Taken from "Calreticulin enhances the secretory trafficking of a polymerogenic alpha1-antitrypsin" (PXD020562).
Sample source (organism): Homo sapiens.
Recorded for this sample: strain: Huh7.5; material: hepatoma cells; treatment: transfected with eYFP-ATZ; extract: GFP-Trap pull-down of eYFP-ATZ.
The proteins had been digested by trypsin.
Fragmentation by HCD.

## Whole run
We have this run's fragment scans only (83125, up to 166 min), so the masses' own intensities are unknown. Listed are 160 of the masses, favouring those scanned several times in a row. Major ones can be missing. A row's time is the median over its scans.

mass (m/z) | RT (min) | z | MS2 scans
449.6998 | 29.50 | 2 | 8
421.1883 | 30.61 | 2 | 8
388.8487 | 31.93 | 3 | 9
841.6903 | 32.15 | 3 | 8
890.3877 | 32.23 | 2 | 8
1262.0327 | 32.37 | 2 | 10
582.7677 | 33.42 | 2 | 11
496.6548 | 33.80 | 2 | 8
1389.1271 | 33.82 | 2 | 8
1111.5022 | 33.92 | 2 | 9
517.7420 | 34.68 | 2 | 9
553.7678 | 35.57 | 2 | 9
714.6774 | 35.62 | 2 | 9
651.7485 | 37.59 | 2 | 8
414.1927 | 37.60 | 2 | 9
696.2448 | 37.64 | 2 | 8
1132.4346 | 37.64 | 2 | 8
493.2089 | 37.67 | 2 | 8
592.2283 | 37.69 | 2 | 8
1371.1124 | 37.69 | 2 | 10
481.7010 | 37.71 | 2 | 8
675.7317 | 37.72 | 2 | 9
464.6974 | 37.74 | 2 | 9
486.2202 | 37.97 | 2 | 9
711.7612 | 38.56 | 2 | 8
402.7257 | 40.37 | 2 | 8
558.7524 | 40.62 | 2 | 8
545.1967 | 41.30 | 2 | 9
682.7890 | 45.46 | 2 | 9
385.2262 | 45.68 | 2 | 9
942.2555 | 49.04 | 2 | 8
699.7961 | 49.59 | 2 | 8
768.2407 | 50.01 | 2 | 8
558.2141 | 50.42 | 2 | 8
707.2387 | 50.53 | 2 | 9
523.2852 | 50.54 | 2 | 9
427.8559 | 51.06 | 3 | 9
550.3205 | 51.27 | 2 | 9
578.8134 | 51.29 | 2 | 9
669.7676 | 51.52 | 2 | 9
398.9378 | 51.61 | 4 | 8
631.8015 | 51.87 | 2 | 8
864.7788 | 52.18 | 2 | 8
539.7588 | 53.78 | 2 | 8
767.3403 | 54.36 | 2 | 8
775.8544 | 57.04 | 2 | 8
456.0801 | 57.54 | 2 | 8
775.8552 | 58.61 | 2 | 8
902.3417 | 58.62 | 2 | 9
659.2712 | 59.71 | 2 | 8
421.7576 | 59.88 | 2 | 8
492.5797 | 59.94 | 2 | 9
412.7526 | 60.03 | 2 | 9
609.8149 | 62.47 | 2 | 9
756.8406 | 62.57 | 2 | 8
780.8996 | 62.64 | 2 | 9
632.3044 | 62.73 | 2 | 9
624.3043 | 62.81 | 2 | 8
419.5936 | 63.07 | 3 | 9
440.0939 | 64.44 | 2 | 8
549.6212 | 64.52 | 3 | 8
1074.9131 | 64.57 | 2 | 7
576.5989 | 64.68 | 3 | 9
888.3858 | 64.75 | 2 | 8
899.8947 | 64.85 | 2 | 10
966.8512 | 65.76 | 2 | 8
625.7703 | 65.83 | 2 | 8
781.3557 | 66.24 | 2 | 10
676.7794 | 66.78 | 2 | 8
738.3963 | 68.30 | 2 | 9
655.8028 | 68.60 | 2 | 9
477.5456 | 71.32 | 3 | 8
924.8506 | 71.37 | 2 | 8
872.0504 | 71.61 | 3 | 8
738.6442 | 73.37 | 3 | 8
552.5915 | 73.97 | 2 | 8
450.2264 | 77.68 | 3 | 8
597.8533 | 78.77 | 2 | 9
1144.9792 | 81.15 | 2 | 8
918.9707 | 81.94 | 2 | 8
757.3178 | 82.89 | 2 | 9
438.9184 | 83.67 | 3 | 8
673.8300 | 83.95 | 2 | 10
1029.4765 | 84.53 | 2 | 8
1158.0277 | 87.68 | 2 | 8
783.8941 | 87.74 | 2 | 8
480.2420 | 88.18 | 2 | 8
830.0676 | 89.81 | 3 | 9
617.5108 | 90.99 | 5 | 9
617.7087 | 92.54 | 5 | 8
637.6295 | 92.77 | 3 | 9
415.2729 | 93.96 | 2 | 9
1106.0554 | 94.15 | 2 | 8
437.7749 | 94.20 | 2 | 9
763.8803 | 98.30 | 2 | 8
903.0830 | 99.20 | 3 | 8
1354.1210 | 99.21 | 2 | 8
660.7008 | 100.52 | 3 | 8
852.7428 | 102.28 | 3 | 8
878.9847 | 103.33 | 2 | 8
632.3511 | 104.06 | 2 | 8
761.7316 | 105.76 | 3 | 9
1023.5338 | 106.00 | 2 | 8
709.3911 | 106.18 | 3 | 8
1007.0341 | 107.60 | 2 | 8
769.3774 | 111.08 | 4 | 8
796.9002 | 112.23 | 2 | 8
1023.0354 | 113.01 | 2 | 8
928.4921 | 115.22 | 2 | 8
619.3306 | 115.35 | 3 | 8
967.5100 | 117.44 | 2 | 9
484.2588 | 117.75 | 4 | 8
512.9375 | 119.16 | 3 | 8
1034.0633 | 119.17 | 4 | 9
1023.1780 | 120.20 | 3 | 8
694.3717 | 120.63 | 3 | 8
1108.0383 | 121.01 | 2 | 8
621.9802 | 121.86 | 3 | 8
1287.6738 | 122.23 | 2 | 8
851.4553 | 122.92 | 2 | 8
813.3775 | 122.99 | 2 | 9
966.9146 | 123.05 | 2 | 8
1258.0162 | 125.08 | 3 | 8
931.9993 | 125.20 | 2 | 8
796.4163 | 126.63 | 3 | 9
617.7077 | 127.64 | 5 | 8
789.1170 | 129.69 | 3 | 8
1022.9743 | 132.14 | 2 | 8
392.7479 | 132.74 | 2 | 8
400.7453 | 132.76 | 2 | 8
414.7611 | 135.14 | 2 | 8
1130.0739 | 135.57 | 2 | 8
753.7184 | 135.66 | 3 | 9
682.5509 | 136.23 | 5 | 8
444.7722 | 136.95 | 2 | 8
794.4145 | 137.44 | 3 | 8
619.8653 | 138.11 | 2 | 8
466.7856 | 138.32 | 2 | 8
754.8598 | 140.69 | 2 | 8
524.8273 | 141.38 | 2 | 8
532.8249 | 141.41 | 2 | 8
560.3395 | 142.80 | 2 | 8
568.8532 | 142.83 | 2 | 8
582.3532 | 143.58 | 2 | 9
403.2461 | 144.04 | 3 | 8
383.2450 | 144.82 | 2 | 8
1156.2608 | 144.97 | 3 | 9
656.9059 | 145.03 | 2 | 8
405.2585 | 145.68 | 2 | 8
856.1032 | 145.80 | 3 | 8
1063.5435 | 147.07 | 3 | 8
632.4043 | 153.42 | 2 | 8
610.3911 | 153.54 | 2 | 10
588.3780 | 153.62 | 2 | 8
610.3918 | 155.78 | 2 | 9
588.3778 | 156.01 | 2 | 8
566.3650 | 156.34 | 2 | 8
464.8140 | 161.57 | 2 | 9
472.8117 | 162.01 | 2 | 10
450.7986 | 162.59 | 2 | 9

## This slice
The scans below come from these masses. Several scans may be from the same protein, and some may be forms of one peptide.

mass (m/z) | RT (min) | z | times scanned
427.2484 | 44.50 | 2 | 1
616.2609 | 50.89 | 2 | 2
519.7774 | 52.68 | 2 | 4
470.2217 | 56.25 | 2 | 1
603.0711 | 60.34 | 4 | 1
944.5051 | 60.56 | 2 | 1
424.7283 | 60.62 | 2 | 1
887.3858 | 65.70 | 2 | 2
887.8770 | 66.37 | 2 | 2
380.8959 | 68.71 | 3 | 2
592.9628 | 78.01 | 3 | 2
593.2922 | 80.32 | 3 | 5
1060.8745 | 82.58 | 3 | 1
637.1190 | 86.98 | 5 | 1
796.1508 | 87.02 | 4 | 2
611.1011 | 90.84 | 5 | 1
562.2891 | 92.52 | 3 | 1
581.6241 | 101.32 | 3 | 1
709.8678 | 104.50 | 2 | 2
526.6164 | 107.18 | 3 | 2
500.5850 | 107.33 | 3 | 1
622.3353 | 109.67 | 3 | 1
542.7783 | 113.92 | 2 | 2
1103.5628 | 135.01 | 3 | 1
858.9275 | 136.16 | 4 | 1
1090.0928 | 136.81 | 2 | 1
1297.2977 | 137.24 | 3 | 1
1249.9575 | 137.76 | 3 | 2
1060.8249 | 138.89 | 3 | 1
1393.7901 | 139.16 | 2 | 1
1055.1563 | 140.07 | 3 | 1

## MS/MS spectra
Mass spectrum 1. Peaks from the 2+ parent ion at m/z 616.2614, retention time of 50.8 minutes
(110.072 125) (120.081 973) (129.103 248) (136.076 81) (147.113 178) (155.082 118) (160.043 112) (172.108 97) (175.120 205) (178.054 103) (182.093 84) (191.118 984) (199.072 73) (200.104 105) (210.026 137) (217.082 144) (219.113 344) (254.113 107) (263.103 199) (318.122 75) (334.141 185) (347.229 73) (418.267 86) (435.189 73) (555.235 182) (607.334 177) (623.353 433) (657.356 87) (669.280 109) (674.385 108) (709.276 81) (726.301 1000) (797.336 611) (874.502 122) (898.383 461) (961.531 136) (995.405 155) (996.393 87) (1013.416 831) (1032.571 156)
Peak identities: 175.12 y1 | 555.24 y4 | 669.28 y5 | 726.30 y6 | 797.34 y7 | 898.38 y8 | 1013.42 y9 | 219.11 b2 | 334.14 b3 | 435.19 b4 | 318.12 y2-NH3 | 709.28 y6-NH3 | 995.41 y9-H2O | 996.39 y9-NH3 | 191.12 a2 | 199.07 int DT-H2O | 217.08 int DT | 263.10 int FD | 120.08 Imm-F | 136.08 Imm-Y
Best candidate: AFDTAGNGYC[+57.0215]R 99%
Apparently also in the isolation window: QAASSLQQASLK, charge 2, m/z 616.34; its peaks: 147.11 y1 | 200.10 b2 | 347.23 y3 | 418.27 y4 | 674.39 y6 | 874.50 y8 | 961.53 y9 | 1032.57 y10

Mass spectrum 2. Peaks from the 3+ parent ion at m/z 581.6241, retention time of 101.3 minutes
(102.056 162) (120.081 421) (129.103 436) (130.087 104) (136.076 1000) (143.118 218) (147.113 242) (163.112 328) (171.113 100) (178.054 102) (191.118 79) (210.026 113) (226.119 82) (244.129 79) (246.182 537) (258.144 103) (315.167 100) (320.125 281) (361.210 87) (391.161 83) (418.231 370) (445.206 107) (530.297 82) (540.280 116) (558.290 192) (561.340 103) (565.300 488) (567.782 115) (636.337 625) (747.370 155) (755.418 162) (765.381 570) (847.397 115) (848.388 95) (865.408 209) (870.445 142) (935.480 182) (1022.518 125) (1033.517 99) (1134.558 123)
Peak identities: 147.11 y1 | 246.18 y2 | 361.21 y3 | 418.23 y4 | 565.30 y5 | 636.34 y6 | 765.38 y7 | 935.48 y9 | 1022.52 y10 | 244.13 b2 | 445.21 b4 | 558.29 b5 | 865.41 b8 | 129.10 y1-H2O | 130.09 y1-NH3 | 747.37 y7-H2O | 226.12 b2-H2O | 540.28 b5-H2O | 847.40 b8-H2O | 848.39 b8-NH3 | 530.30 a5 | 143.12 int GL-CO | 171.11 int GL | 258.14 int SGL | 315.17 int NSI | 320.13 int FGD | 391.16 int AFGD | 102.06 Imm-E | 120.08 Imm-F | 136.08 Imm-Y
Best candidate: DKNSIYSGLEAFGDVK 99%

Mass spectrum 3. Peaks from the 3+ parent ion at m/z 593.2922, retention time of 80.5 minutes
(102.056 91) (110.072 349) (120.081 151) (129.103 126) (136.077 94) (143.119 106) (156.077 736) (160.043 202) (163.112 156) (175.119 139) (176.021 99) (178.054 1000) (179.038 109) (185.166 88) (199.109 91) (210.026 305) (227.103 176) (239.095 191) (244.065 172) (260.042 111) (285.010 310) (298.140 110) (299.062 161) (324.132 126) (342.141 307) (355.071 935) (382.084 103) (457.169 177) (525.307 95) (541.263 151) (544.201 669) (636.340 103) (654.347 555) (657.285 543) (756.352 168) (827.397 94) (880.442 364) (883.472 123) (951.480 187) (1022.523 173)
Peak identities: 156.08 y1 | 342.14 y3 | 457.17 y4 | 544.20 y5 | 657.29 y6 | 756.35 y7 | 827.40 y8 | 525.31 b6 | 654.35 b7 | 880.44 b9 | 951.48 b10 | 1022.52 b11 | 324.13 y3-H2O | 636.34 b7-H2O | 199.11 int EP-CO | 227.10 int EP | 298.14 int AEP | 541.26 int PATAAE | 102.06 Imm-E | 110.07 Imm-H
Best candidate: LPATAAEPEAAVISN[+0.9840]GEH 99%

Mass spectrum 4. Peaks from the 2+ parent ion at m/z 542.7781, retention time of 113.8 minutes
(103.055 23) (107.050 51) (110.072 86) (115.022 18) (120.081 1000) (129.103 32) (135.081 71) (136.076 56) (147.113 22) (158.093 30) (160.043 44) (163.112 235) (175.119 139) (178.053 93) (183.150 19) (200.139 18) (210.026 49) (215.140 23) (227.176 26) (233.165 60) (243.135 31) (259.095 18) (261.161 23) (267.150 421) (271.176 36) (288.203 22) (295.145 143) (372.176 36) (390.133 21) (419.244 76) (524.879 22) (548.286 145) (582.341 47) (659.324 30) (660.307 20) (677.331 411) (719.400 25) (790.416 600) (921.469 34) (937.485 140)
Peak identities: 175.12 y1 | 288.20 y2 | 419.24 y3 | 548.29 y4 | 677.33 y5 | 790.42 y6 | 937.49 y7 | 295.15 b2 | 158.09 y1-NH3 | 271.18 y2-NH3 | 659.32 y5-H2O | 660.31 y5-NH3 | 267.15 a2 | 215.14 int IE-CO | 233.17 int FI-CO | 243.14 int IE | 259.10 int EE | 261.16 int FI | 372.18 int IEE | 390.13 int EEM | 120.08 Imm-F
Best candidate: FFIEEMIR 99%

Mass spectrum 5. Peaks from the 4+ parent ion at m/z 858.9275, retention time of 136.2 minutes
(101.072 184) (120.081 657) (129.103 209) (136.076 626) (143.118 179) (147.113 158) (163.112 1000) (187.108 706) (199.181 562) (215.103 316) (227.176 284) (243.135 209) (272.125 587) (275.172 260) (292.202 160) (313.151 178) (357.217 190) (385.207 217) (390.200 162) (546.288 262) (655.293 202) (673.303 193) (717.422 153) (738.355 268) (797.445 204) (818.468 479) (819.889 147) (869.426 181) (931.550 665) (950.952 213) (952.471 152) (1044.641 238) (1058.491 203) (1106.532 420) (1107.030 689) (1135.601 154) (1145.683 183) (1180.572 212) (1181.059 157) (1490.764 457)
Peak identities: 147.11 y1 | 275.17 y3 | 390.20 y4 | 546.29 y6 | 952.47 y9 | 819.89 y15 2+ | 869.43 y16 2+ | 950.95 y17 2+ | 1058.49 y19 2+ | 1107.03 y20 2+ | 738.36 y20 3+ | 1180.57 y21 2+ | 1106.53 y30 3+ | 215.10 b2 | 272.13 b3 | 385.21 b4 | 797.45 b8 | 129.10 y1-H2O | 187.11 a2 | 357.22 a4 | 243.14 int LE | 313.15 int PSQ | 101.07 Imm-Q | 120.08 Imm-F | 136.08 Imm-Y
Best candidate: DVGIVALEIYFPSQYVDQ[+0.9840]AELEKYDGVDAGK 85%; alternatively something unlisted 15%

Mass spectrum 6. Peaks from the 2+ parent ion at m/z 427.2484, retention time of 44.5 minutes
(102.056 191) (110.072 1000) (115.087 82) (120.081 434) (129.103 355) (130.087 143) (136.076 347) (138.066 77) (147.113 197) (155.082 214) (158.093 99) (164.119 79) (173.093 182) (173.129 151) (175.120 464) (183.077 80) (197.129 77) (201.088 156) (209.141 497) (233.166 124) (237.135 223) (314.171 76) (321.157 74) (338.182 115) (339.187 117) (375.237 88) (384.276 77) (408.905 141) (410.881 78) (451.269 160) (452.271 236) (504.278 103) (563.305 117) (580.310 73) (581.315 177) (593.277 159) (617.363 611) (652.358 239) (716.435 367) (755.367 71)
Peak identities: 175.12 y1 | 375.24 y3 | 504.28 y4 | 617.36 y5 | 716.44 y6 | 237.14 b2 | 158.09 y1-NH3 | 209.14 a2 | 102.06 Imm-E | 110.07 Imm-H
Best candidate: HVLEISR 99%

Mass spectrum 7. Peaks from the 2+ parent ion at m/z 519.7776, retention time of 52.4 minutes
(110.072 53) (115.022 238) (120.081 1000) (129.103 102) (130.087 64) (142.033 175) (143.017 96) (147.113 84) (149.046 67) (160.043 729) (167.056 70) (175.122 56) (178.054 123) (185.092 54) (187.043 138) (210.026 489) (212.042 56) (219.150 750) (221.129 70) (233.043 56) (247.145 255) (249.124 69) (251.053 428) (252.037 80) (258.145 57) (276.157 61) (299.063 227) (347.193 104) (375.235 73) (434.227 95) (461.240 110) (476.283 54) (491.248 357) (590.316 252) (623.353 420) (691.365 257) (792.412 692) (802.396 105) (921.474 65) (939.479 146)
Peak identities: 147.11 y1 | 276.16 y2 | 347.19 y3 | 434.23 y4 | 491.25 y5 | 590.32 y6 | 691.37 y7 | 792.41 y8 | 939.48 y9 | 247.15 b2 | 129.10 y1-H2O | 130.09 y1-NH3 | 258.15 y2-H2O | 921.47 y9-H2O | 461.24 y9-H2O 2+ | 219.15 a2 | 221.13 int FT-CO | 249.12 int FT | 120.08 Imm-F
Best candidate: VFTTVGSAEK 99%

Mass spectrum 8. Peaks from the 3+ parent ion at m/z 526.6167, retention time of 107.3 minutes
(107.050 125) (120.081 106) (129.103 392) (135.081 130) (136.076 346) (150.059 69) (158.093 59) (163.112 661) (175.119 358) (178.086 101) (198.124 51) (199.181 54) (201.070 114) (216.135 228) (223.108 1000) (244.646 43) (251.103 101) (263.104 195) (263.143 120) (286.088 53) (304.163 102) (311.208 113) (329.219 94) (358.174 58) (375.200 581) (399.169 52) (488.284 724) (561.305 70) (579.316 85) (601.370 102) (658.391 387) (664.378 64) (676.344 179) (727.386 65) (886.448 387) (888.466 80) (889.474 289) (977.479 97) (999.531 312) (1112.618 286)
Peak identities: no assignments
Best candidate: unassigned

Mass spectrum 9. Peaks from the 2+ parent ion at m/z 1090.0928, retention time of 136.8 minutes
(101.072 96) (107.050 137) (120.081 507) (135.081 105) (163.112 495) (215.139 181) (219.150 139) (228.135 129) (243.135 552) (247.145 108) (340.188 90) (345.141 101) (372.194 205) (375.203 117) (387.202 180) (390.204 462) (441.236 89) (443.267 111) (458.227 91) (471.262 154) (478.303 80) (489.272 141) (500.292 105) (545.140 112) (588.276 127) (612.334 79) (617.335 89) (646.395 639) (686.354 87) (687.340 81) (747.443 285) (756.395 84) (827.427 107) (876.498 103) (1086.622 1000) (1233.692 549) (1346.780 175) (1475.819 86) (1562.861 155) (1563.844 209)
Peak identities: 478.30 y4 | 646.40 y6 | 747.44 y7 | 1086.62 y10 | 1233.69 y11 | 1346.78 y12 | 1475.82 y13 | 1562.86 y14 | 243.14 b2 | 390.20 b3 | 489.27 b4 | 617.34 b5 | 372.19 b3-H2O | 471.26 b4-H2O | 686.35 b6-H2O | 687.34 b6-NH3 | 215.14 a2 | 219.15 int FV-CO | 228.14 int VQ | 247.15 int FV | 340.19 int PLE | 345.14 int QSE | 375.20 int FVQ | 387.20 int PAFA | 441.24 int PLET | 458.23 int QSEI | 500.29 int PAFAI | 101.07 Imm-Q | 120.08 Imm-F
Best candidate: ELFVQSEIFPLETPAFAIK 99%

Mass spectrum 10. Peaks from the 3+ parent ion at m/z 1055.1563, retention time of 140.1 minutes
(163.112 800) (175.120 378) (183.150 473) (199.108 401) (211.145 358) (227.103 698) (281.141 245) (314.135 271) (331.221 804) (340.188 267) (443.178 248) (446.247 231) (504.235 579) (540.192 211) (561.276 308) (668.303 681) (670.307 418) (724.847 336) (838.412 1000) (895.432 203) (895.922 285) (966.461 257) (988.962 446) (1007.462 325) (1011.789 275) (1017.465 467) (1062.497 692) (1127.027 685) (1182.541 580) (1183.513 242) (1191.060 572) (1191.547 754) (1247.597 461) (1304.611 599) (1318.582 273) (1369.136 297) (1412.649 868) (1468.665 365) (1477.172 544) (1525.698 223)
Peak identities: 175.12 y1 | 331.22 y2 | 446.25 y3 | 561.28 y4 | 281.14 y4 2+ | 1007.46 y8 | 504.24 y8 2+ | 668.30 y12 2+ | 724.85 y13 2+ | 838.41 y15 2+ | 895.92 y16 2+ | 988.96 y17 2+ | 1062.50 y18 2+ | 1127.03 y19 2+ | 1247.60 y21 2+ | 1304.61 y22 2+ | 1369.14 y23 2+ | 1412.65 y24 2+ | 1477.17 y25 2+ | 1525.70 y26 2+ | 1017.47 y26 3+ | 211.15 b2 | 340.19 b3 | 670.31 b6 | 1318.58 y12-NH3 | 1182.54 y20-NH3 2+ | 1468.67 y25-NH3 2+ | 183.15 a2 | 199.11 int PE-CO | 227.10 int PE | 314.14 int PES | 443.18 int PESE
Best candidate: LPESENLQEFWDNLIGGVDMVTDDDRR 99%

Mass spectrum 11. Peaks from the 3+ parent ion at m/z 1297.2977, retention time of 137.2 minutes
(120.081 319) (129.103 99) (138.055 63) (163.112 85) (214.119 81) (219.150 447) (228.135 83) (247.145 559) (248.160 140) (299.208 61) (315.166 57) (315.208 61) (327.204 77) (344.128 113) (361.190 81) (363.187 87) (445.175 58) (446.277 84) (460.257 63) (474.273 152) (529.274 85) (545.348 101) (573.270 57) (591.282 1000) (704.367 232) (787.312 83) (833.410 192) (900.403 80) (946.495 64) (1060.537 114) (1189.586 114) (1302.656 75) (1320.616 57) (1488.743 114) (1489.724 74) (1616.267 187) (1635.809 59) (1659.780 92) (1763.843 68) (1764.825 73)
Peak identities: 248.16 y2 | 363.19 y3 | 591.28 y5 | 704.37 y6 | 833.41 y7 | 946.50 y8 | 1302.66 y11 | 1488.74 y13 | 1635.81 y14 | 1763.84 y16 | 247.15 b2 | 460.26 b5 | 1060.54 b11 | 1189.59 b12 | 129.10 y1-H2O | 573.27 y5-H2O | 219.15 a2 | 214.12 int VGG | 228.14 int NI | 315.17 int GGLS | 327.20 int VGGL | 344.13 int PMD | 361.19 int FVGG | 445.18 int PMDT | 120.08 Imm-F
Best candidate: VFVGGLSPDTSEEQIKEYFGAFGEIENIELPMDTK 90%

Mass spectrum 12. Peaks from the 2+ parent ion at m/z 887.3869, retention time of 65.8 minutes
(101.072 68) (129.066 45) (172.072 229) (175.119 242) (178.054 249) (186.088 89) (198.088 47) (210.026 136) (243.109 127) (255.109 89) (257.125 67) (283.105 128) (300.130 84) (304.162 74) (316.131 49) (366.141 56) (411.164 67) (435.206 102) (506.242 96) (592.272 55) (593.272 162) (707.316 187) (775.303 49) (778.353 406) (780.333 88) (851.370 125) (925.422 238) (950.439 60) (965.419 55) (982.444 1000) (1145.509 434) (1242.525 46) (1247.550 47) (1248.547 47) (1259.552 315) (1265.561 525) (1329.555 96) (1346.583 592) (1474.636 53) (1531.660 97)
Peak identities: 175.12 y1 | 304.16 y2 | 435.21 y3 | 506.24 y4 | 593.27 y5 | 707.32 y6 | 778.35 y7 | 925.42 y8 | 982.44 y9 | 1145.51 y10 | 1259.55 y11 | 1346.58 y12 | 1474.64 y13 | 1531.66 y14 | 172.07 b2 | 243.11 b3 | 300.13 b4 | 965.42 y9-NH3 | 1242.53 y11-NH3 | 1329.56 y12-NH3 | 283.11 b4-NH3 | 411.16 b5-NH3 | 775.30 b8-NH3 | 129.07 int AG | 186.09 int NA | 257.13 int AGQ | 101.07 Imm-Q
Best candidate: GNAGQSNYGFANSAMER 99%

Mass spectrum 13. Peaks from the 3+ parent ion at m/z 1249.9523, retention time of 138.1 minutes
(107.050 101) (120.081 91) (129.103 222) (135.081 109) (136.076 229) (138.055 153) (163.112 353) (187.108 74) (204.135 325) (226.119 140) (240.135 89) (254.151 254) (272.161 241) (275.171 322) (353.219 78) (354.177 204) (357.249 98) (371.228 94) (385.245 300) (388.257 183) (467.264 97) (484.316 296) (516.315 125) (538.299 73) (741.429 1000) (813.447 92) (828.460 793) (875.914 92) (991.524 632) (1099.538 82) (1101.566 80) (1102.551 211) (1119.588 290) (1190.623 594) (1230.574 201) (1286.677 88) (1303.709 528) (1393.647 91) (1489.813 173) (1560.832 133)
Peak identities: 204.14 y2 | 275.17 y3 | 388.26 y4 | 516.32 y5 | 741.43 y7 | 828.46 y8 | 991.52 y9 | 1119.59 y10 | 1190.62 y11 | 1303.71 y12 | 1489.81 y14 | 1560.83 y15 | 272.16 b3 | 385.25 b4 | 484.32 b5 | 813.45 b8 | 1099.54 b11 | 1230.57 b12 | 1393.65 b13 | 129.10 y1-H2O | 187.11 y2-NH3 | 371.23 y4-NH3 | 1101.57 y10-H2O | 1102.55 y10-NH3 | 1286.68 y12-NH3 | 254.15 b3-H2O | 357.25 a4 | 226.12 int PQ | 354.18 int PQQ | 467.26 int PQQL | 538.30 int PQQLA | 136.08 Imm-Y
Best candidate: ASLLVSNQN[+0.9840]GNMYTSSVYGSLASVLAQYSPQQLAGK 80%; alternatively ASLLVSNQNGN[+0.9840]MYTSSVYGSLASVLAQYSPQQLAGK 15%

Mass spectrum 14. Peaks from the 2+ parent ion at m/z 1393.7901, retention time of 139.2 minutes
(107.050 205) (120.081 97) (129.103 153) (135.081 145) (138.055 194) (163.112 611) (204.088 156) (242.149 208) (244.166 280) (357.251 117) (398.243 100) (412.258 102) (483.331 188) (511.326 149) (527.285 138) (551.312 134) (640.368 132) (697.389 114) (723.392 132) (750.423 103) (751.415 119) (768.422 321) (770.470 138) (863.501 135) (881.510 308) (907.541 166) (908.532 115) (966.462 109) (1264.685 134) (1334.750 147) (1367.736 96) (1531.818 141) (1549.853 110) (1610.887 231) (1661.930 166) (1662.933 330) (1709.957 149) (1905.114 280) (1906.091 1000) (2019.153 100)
Peak identities: no assignments
Best candidate: no reliable match

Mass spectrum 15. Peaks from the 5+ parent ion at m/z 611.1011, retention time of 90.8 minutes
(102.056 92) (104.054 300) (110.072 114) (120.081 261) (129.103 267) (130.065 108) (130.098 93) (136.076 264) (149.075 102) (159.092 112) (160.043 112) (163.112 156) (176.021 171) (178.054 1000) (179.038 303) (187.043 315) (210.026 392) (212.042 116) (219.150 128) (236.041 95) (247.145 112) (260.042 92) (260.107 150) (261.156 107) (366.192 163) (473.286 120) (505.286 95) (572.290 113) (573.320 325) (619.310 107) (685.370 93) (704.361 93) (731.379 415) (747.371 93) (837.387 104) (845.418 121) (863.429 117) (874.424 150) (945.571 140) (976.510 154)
Peak identities: no assignments
Best candidate: no confident match

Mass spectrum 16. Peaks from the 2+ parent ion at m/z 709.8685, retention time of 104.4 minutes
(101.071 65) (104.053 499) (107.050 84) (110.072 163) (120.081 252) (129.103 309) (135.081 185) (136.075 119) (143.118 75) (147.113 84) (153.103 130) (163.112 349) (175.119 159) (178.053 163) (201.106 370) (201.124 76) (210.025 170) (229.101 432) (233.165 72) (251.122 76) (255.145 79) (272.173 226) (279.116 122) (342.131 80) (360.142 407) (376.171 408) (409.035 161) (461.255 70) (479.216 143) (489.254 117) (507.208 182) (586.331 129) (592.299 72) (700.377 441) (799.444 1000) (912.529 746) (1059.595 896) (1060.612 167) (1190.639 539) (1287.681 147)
Peak identities: 175.12 y1 | 272.17 y2 | 586.33 y5 | 700.38 y6 | 799.44 y7 | 912.53 y8 | 1059.60 y9 | 1190.64 y10 | 1287.68 y11 | 229.10 b2 | 360.14 b3 | 507.21 b4 | 255.15 y2-NH3 | 342.13 b3-H2O | 201.11 a2 | 479.22 a4 | 251.12 int MF-CO | 279.12 int MF | 376.17 int PMF | 489.25 int PMFI | 104.05 Imm-M | 120.08 Imm-F
Best candidate: MPMFIVNTNVPR 99%

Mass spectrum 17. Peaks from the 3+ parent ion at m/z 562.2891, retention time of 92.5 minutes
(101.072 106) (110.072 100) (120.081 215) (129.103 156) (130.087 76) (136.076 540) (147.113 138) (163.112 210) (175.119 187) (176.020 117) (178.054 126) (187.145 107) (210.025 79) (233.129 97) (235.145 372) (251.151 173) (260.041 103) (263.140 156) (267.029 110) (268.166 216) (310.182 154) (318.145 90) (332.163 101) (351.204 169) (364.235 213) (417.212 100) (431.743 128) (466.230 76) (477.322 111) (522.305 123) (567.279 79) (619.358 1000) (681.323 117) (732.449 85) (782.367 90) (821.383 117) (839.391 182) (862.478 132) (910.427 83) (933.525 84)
Peak identities: 147.11 y1 | 351.20 y3 | 466.23 y4 | 567.28 y5 | 681.32 y6 | 782.37 y7 | 839.39 y8 | 910.43 y9 | 263.14 b2 | 129.10 y1-H2O | 130.09 y1-NH3 | 332.16 y6-H2O 2+ | 821.38 y8-H2O | 417.21 b4-H2O | 235.15 a2 | 120.08 Imm-F | 136.08 Imm-Y
Best candidate: VYATILNAGTNTDGFK 99%
Apparently also in the isolation window: IHLISTQSAIPYALR, charge 3, m/z 561.66; its peaks: 175.12 y1 | 251.15 b2 | 364.24 b3 | 477.32 b4 | 522.31 y4 | 619.36 y5

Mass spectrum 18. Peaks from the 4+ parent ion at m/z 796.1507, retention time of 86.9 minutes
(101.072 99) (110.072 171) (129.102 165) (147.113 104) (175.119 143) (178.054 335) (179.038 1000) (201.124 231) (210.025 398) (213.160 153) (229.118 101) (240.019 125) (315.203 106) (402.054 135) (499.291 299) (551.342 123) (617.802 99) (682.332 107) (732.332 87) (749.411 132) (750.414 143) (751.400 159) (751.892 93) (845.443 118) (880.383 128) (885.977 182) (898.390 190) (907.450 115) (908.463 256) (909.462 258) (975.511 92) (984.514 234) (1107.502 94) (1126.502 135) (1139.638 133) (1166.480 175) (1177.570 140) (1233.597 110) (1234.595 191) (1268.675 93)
Peak identities: 147.11 y1 | 315.20 y3 | 499.29 y5 | 751.40 y14 2+ | 885.98 y17 2+ | 898.39 b8 | 1126.50 b10 | 129.10 y1-H2O | 201.12 y2-NH3 | 880.38 b8-H2O | 110.07 Imm-H
Best candidate: RPTPN[+0.9840]DDTLDEGVGLVHSNIATEHIPSPAK 50%; alternatively something unlisted 50%

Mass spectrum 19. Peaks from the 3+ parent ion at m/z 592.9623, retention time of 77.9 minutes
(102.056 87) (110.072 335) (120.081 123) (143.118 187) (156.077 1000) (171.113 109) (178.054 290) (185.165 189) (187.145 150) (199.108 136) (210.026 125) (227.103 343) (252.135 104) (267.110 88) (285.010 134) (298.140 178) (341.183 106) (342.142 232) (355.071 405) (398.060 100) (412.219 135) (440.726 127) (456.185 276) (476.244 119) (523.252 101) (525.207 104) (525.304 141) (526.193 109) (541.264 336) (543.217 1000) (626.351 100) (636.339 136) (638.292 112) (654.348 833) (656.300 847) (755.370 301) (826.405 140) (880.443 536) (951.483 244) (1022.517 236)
Against scan 3, the neutral mass is about 0.99 Da lighter. Shared peaks include that scan's b6, b7, b9, b10, b11, y1 and y3. Shifted by that mass: scan 3's y4 to 456.19, y5 to 543.22, y6 to 656.30, y7 to 755.37, y8 to 826.41.
Peak identities: 156.08 y1 | 342.14 y3 | 456.19 y4 | 543.22 y5 | 656.30 y6 | 755.37 y7 | 826.41 y8 | 525.30 b6 | 654.35 b7 | 880.44 b9 | 951.48 b10 | 1022.52 b11 | 267.11 y2-H2O | 525.21 y5-H2O | 526.19 y5-NH3 | 638.29 y6-H2O | 636.34 b7-H2O | 626.35 a7 | 143.12 int AV-CO | 171.11 int AV | 199.11 int EP-CO | 227.10 int EP | 298.14 int AEP | 341.18 int PATA | 412.22 int PATAA | 541.26 int PATAAE | 102.06 Imm-E | 110.07 Imm-H
Best candidate: LPATAAEPEAAVISNGEH 98%

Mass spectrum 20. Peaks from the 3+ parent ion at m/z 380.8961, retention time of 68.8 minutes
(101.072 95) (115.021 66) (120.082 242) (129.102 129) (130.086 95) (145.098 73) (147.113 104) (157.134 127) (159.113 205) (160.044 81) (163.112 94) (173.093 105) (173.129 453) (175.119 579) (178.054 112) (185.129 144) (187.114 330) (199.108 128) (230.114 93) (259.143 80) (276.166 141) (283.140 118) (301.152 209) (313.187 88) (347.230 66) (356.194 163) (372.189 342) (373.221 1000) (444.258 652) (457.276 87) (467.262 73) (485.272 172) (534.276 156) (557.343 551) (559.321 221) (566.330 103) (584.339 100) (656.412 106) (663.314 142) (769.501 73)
Peak identities: 175.12 y1 | 276.17 y2 | 373.22 y3 | 187.11 y3 2+ | 444.26 y4 | 557.34 y5 | 656.41 y6 | 769.50 y7 | 173.09 b2 | 301.15 b3 | 372.19 b4 | 485.27 b5 | 584.34 b6 | 259.14 y2-NH3 | 356.19 y3-NH3 | 283.14 b3-H2O | 467.26 b5-H2O | 566.33 b6-H2O | 145.10 a2 | 457.28 a5 | 157.13 int AL-CO | 185.13 int AL | 199.11 int PT | 230.11 int TQ | 313.19 int QAL | 101.07 Imm-Q
Best candidate: ATQALVLAPTR 99%

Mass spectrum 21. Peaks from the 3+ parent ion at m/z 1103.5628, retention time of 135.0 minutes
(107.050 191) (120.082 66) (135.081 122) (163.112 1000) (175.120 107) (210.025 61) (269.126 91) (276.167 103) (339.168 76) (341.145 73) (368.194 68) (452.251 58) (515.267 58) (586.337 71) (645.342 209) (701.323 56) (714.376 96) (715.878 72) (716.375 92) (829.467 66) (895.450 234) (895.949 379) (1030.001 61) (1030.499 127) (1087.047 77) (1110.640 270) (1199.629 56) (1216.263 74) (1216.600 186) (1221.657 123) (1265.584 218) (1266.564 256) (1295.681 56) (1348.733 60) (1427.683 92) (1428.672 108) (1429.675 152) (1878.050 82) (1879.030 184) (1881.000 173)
Peak identities: 175.12 y1 | 645.34 y5 | 829.47 y7 | 1110.64 y10 | 1348.73 y12 | 1221.66 y22 2+ | 269.13 b4-H2O | 368.19 b5-H2O | 515.27 b6-H2O | 701.32 b8-H2O | 341.15 int PDQ | 120.08 Imm-F
Best candidate: GAGTVFDAFPDQVAIQLNDTHPALAIPELMR at M+1 55%; alternatively something unlisted 45%

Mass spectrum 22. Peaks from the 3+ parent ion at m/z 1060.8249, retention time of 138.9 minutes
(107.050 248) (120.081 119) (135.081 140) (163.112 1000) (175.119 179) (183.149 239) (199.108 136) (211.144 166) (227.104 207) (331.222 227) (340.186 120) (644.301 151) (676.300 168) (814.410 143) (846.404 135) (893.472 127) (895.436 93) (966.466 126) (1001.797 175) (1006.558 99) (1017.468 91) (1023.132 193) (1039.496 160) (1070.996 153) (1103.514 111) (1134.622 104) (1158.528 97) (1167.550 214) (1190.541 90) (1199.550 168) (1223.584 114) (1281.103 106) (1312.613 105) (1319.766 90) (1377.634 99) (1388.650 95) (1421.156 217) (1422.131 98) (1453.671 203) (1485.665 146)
Peak identities: 175.12 y1 | 331.22 y2 | 676.30 y5 | 1071.00 y18 2+ | 1199.55 y20 2+ | 1377.63 y23 2+ | 1421.16 y24 2+ | 1485.67 y25 2+ | 1023.13 y26 3+ | 211.14 b2 | 340.19 b3 | 1190.54 y20-H2O 2+ | 1453.67 y25-CH4SO 2+ | 183.15 a2 | 1039.50 precursor-CH4SO 3+ | 120.08 Imm-F
Best candidate: LPESENLQEFWDN[+0.9840]LIGGVDM[+15.9949]VTDDDRR 25%; alternatively LPESENLQEFWDNLIGGVDM[+15.9949]VTDDDRR at M+1 15%; alternatively LPESENLQ[+0.9840]EFWDNLIGGVDM[+15.9949]VTDDDRR 10%; alternatively LPESEN[+0.9840]LQEFWDNLIGGVDM[+15.9949]VTDDDRR 5%; alternatively something unlisted 45%

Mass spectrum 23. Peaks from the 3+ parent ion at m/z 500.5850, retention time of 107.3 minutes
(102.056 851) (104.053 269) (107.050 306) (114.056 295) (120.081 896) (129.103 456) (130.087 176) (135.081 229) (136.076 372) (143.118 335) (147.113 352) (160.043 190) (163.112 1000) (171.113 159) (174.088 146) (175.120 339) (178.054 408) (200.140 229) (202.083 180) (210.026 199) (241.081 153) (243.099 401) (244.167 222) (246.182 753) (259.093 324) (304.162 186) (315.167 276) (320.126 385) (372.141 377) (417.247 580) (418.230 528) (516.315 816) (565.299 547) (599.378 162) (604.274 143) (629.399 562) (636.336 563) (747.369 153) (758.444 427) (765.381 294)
Relative to scan 2, this peptide measures about 243.12 Da lighter. Shared peaks include scan 2's y1, y2, y4, y5, y6 and y7. Moved by the same mass: scan 2's b4 to 202.08 (b2 here), b5 to 315.17 (b3 here).
Peak identities: 147.11 y1 | 246.18 y2 | 418.23 y4 | 565.30 y5 | 636.34 y6 | 765.38 y7 | 202.08 b2 | 315.17 b3 | 129.10 y1-H2O | 130.09 y1-NH3 | 747.37 y7-H2O | 604.27 b6-H2O | 174.09 a2 | 320.13 int FGD | 102.06 Imm-E | 120.08 Imm-F | 136.08 Imm-Y
Best candidate: NSIYSGLEAFGDVK 99%

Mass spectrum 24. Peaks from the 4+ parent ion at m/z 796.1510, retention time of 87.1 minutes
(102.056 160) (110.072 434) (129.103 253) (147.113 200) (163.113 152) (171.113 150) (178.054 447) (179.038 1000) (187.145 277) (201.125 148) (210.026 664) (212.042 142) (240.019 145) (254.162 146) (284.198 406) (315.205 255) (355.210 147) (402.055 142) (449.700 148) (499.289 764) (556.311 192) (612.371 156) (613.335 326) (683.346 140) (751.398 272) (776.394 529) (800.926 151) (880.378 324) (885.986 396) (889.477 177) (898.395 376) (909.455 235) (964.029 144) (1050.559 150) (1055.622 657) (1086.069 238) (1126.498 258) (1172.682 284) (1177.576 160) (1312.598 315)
Peak identities: 147.11 y1 | 315.21 y3 | 499.29 y5 | 612.37 y6 | 1050.56 y10 | 751.40 y14 2+ | 800.93 y15 2+ | 885.99 y17 2+ | 964.03 y19 2+ | 1086.07 y21 2+ | 254.16 b2 | 355.21 b3 | 898.40 b8 | 449.70 b8 2+ | 1126.50 b10 | 129.10 y1-H2O | 201.13 y2-NH3 | 880.38 b8-H2O | 171.11 int GL | 102.06 Imm-E | 110.07 Imm-H
Best candidate: RPTPN[+0.9840]DDTLDEGVGLVHSNIATEHIPSPAK 90%

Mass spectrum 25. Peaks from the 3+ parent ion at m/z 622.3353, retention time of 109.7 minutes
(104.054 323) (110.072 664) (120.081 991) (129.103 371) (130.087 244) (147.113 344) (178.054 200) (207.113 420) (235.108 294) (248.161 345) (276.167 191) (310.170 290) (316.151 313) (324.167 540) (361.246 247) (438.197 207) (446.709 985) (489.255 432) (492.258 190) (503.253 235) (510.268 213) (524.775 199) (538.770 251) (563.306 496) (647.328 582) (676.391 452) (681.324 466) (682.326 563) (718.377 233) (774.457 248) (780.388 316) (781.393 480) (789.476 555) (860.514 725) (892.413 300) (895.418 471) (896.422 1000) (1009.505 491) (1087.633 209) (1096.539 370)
Peak identities: 510.27 y4 | 681.32 y6 | 892.41 y8 | 446.71 y8 2+ | 503.25 y9 2+ | 492.26 y4-H2O | 438.20 y8-NH3 2+
Best candidate: YGGAKLNRLNPGNYTAR 30%; alternatively something unlisted 70%

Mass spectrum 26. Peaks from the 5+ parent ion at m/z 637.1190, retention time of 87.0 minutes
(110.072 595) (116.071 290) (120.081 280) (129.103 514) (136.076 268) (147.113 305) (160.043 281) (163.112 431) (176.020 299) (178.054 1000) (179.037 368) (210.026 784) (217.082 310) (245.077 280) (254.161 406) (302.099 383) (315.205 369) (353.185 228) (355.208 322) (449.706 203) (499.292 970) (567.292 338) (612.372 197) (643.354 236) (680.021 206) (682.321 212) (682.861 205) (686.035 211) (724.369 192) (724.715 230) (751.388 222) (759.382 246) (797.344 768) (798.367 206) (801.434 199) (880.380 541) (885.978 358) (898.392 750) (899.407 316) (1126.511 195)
Same neutral mass as scan 24, at another charge and at about the same time. The peaks in common include scan 24's b8 2+, b10, y1, y3, y5, y6, y14 2+ and y17 2+.
Peak identities: 147.11 y1 | 315.21 y3 | 499.29 y5 | 612.37 y6 | 682.86 y13 2+ | 751.39 y14 2+ | 885.98 y17 2+ | 686.04 y20 3+ | 724.37 y21 3+ | 254.16 b2 | 355.21 b3 | 567.29 b5 | 682.32 b6 | 797.34 b7 | 898.39 b8 | 449.71 b8 2+ | 1126.51 b10 | 129.10 y1-H2O | 880.38 b8-H2O | 217.08 int DT | 245.08 int DE | 302.10 int DEG | 353.19 int PSPA | 110.07 Imm-H
Best candidate: RPTPN[+0.9840]DDTLDEGVGLVHSNIATEHIPSPAK 95%

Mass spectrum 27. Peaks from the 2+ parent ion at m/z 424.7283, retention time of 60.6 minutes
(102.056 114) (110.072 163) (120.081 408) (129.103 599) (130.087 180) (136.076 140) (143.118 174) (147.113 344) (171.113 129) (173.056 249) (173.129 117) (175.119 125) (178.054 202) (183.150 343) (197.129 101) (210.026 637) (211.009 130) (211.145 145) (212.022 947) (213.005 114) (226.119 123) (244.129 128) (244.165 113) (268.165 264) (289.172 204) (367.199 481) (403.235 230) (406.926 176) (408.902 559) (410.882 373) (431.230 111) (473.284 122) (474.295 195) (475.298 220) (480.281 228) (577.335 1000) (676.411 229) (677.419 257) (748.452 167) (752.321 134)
Peak identities: 147.11 y1 | 367.20 y3 | 480.28 y4 | 577.34 y5 | 289.17 y5 2+ | 676.41 y6 | 173.06 b2 | 129.10 y1-H2O | 130.09 y1-NH3 | 244.13 a3 | 268.17 int PIG | 431.23 int PIGY | 136.08 Imm-Y
Best candidate: DGVPIGYK 99%

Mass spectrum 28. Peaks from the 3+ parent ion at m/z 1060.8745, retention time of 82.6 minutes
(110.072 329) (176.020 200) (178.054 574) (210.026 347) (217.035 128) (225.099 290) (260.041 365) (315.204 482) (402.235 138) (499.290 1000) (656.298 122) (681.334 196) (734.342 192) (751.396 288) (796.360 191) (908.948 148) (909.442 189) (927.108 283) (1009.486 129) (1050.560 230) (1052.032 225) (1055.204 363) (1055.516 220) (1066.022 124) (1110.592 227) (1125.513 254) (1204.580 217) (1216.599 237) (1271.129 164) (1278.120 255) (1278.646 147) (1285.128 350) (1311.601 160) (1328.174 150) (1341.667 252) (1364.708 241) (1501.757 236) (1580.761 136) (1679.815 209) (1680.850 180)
Against scan 26, the neutral mass is about 0.96 Da lighter. The peaks in common include scan 26's y3, y5 and y14 2+.
Peak identities: 315.20 y3 | 402.24 y4 | 499.29 y5 | 1050.56 y10 | 1364.71 y13 | 751.40 y14 2+ | 681.33 b6 | 796.36 b7 | 1125.51 b10 | 1311.60 b12 | 656.30 b12 2+ | 734.34 b14 2+ | 1580.76 b15 | 1679.82 b16 | 908.95 b17 2+ | 1009.49 b19 2+ | 1066.02 b20 2+ | 1216.60 b23 2+ | 1285.13 b24 2+ | 1341.67 b25 2+ | 1055.20 precursor-NH3 3+ | 225.10 int HS | 110.07 Imm-H | 909.44 b17 2+ 13C
Best candidate: RPTPNDDTLDEGVGLVHSNIATEHIPSPAK 90%

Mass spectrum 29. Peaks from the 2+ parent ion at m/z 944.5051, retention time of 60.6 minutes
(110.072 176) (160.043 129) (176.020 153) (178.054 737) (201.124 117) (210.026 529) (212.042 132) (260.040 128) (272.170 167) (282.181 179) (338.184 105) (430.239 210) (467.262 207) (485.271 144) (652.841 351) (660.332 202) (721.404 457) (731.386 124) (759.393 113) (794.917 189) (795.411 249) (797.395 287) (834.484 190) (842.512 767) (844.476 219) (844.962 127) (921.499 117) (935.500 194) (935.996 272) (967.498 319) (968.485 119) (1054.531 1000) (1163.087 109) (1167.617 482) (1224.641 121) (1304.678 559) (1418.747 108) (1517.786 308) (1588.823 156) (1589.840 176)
Peak identities: 272.17 y2 | 430.24 y4 | 660.33 y6 | 797.40 y7 | 967.50 y9 | 1054.53 y10 | 1167.62 y11 | 1304.68 y12 | 652.84 y12 2+ | 1517.79 y15 | 759.39 y15 2+ | 1588.82 y16 | 794.92 y16 2+ | 201.12 b2 | 485.27 b6 | 721.40 b8 | 834.48 b9 | 282.18 b3-H2O | 467.26 b6-H2O | 935.50 precursor-H2O 2+ | 936.00 precursor-NH3 2+ | 338.18 int HIS | 110.07 Imm-H | 795.41 y16 2+ 13C | 1589.84 y16 13C
Best candidate: VTVAGGVHISGLHTESAPR 99%

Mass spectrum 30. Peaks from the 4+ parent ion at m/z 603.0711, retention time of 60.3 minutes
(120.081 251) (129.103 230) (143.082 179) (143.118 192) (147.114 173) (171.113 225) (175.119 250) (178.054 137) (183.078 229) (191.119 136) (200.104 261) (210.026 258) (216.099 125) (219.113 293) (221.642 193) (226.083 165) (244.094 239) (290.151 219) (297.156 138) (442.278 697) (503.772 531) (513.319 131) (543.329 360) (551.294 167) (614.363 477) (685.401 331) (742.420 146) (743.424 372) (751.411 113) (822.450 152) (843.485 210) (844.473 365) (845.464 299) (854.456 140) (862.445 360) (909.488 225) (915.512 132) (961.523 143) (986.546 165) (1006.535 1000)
Peak identities: 175.12 y1 | 551.29 y5 | 751.41 y7 | 822.45 y8 | 909.49 y9 | 1006.54 y10 | 503.77 y10 2+ | 862.45 y17 2+ | 200.10 b2 | 297.16 b3 | 183.08 b2-NH3
Best candidate: AQPSVSLGAAYRAQPSASLGVGYR at M+3 90%

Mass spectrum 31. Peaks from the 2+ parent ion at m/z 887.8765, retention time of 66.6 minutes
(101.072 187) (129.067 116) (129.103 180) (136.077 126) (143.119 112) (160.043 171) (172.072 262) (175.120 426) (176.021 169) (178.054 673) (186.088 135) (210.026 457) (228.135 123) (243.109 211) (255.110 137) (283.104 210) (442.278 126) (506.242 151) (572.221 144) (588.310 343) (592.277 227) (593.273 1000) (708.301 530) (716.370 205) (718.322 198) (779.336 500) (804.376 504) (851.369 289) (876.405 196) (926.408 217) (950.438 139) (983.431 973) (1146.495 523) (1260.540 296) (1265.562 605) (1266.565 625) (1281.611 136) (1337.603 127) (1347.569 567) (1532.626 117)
Against scan 12, this peptide measures about 0.98 Da heavier. Shared peaks include scan 12's b2, b3, y1, y4 and y5. Moved by the same mass: that scan's y6 to 708.30, y7 to 779.34, y8 to 926.41, y9 to 983.43, y10 to 1146.50.
Peak identities: 175.12 y1 | 506.24 y4 | 593.27 y5 | 708.30 y6 | 779.34 y7 | 926.41 y8 | 983.43 y9 | 1146.50 y10 | 1260.54 y11 | 1347.57 y12 | 172.07 b2 | 243.11 b3 | 283.10 b4-NH3 | 129.07 int AG | 186.09 int NA | 101.07 Imm-Q | 136.08 Imm-Y
Best candidate: GNAGQSNYGFAN[+0.9840]SAMER 99%

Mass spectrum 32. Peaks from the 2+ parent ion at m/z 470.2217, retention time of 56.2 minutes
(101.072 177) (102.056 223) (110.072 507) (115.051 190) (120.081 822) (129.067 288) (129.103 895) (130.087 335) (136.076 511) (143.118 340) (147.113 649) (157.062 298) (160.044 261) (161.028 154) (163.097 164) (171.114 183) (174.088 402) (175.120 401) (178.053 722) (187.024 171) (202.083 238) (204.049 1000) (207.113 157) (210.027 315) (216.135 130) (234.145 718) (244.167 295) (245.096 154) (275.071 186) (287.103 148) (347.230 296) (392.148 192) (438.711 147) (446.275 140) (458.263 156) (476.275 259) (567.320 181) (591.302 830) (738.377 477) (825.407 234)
Peak identities: 147.11 y1 | 234.15 y2 | 347.23 y3 | 476.28 y4 | 591.30 y5 | 738.38 y6 | 825.41 y7 | 202.08 b2 | 129.10 y1-H2O | 130.09 y1-NH3 | 216.14 y2-H2O | 458.26 y4-H2O | 174.09 a2 | 392.15 int FDE | 102.06 Imm-E | 120.08 Imm-F
Best candidate: NSFDELSK 90%

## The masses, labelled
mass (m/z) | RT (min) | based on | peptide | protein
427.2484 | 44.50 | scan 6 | HVLEISR | LRBA
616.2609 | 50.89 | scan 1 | AFDTAGNGYC[+57.0215]R | FASN
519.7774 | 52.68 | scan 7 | VFTTVGSAEK | FASN
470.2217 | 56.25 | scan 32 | NSFDELSK | UBR4
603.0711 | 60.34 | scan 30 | AQPSVSLGAAYRAQPSASLGVGYR at M+3 | RBM14
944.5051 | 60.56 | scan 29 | VTVAGGVHISGLHTESAPR | FASN
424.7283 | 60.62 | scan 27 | DGVPIGYK | PPIH
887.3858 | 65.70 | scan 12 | GNAGQSNYGFANSAMER | FASN
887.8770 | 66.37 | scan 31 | GNAGQSNYGFAN[+0.9840]SAMER | FASN
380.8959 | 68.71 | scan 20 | ATQALVLAPTR | EIF4A1
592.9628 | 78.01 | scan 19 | LPATAAEPEAAVISNGEH | HMGCS1
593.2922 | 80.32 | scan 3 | LPATAAEPEAAVISN[+0.9840]GEH | HMGCS1
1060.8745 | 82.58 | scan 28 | RPTPNDDTLDEGVGLVHSNIATEHIPSPAK | HMGCS1
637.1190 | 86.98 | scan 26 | RPTPN[+0.9840]DDTLDEGVGLVHSNIATEHIPSPAK | HMGCS1
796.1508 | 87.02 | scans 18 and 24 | RPTPN[+0.9840]DDTLDEGVGLVHSNIATEHIPSPAK | HMGCS1
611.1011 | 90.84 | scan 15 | no label | -
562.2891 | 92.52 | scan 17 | VYATILNAGTNTDGFK | FASN
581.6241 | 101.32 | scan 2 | DKNSIYSGLEAFGDVK | HMGCS1
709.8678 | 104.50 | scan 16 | MPMFIVNTNVPR | MIF
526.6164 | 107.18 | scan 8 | no label | -
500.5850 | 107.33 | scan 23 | NSIYSGLEAFGDVK | HMGCS1
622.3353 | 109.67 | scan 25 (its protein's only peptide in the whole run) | YGGAKLNRLNPGNYTAR (only a guess) | IGF1R, if the peptide is right (rests on one peptide)
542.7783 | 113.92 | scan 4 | FFIEEMIR | GALE
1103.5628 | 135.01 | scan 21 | GAGTVFDAFPDQVAIQLNDTHPALAIPELMR at M+1 (uncertain) | PYGL, if the peptide is right
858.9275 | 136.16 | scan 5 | DVGIVALEIYFPSQYVDQ[+0.9840]AELEKYDGVDAGK | HMGCS1
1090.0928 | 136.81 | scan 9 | ELFVQSEIFPLETPAFAIK | GMPS
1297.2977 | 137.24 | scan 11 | VFVGGLSPDTSEEQIKEYFGAFGEIENIELPMDTK | HNRNPDL
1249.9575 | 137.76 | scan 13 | ASLLVSNQN[+0.9840]GNMYTSSVYGSLASVLAQYSPQQLAGK (site uncertain) | HMGCS1
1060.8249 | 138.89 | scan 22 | LPESENLQEFWDN[+0.9840]LIGGVDM[+15.9949]VTDDDRR (only a guess) | FASN, if the peptide is right
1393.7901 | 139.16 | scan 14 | no label | -
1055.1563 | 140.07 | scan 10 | LPESENLQEFWDNLIGGVDMVTDDDRR | FASN

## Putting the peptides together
- Scans 1, 7, 10, 12, 17, 29 and 31: 6 peptides of Fatty acid synthase (FASN, P49327). These scans cover residues 13-39, 214-224, 242-257, 1086-1104, 1695-1704 and 2027-2043 of its 2511 residues. Scan 22 may belong here too.
- Scans 2, 3, 5, 13, 19, 23, 24, 26 and 28: 6 peptides of Hydroxymethylglutaryl-CoA synthase, cytoplasmic (HMGCS1, Q01581). These scans cover residues 16-46, 290-305, 333-368, 469-498 and 503-520 of its 520 residues. Scan 18 may belong here too.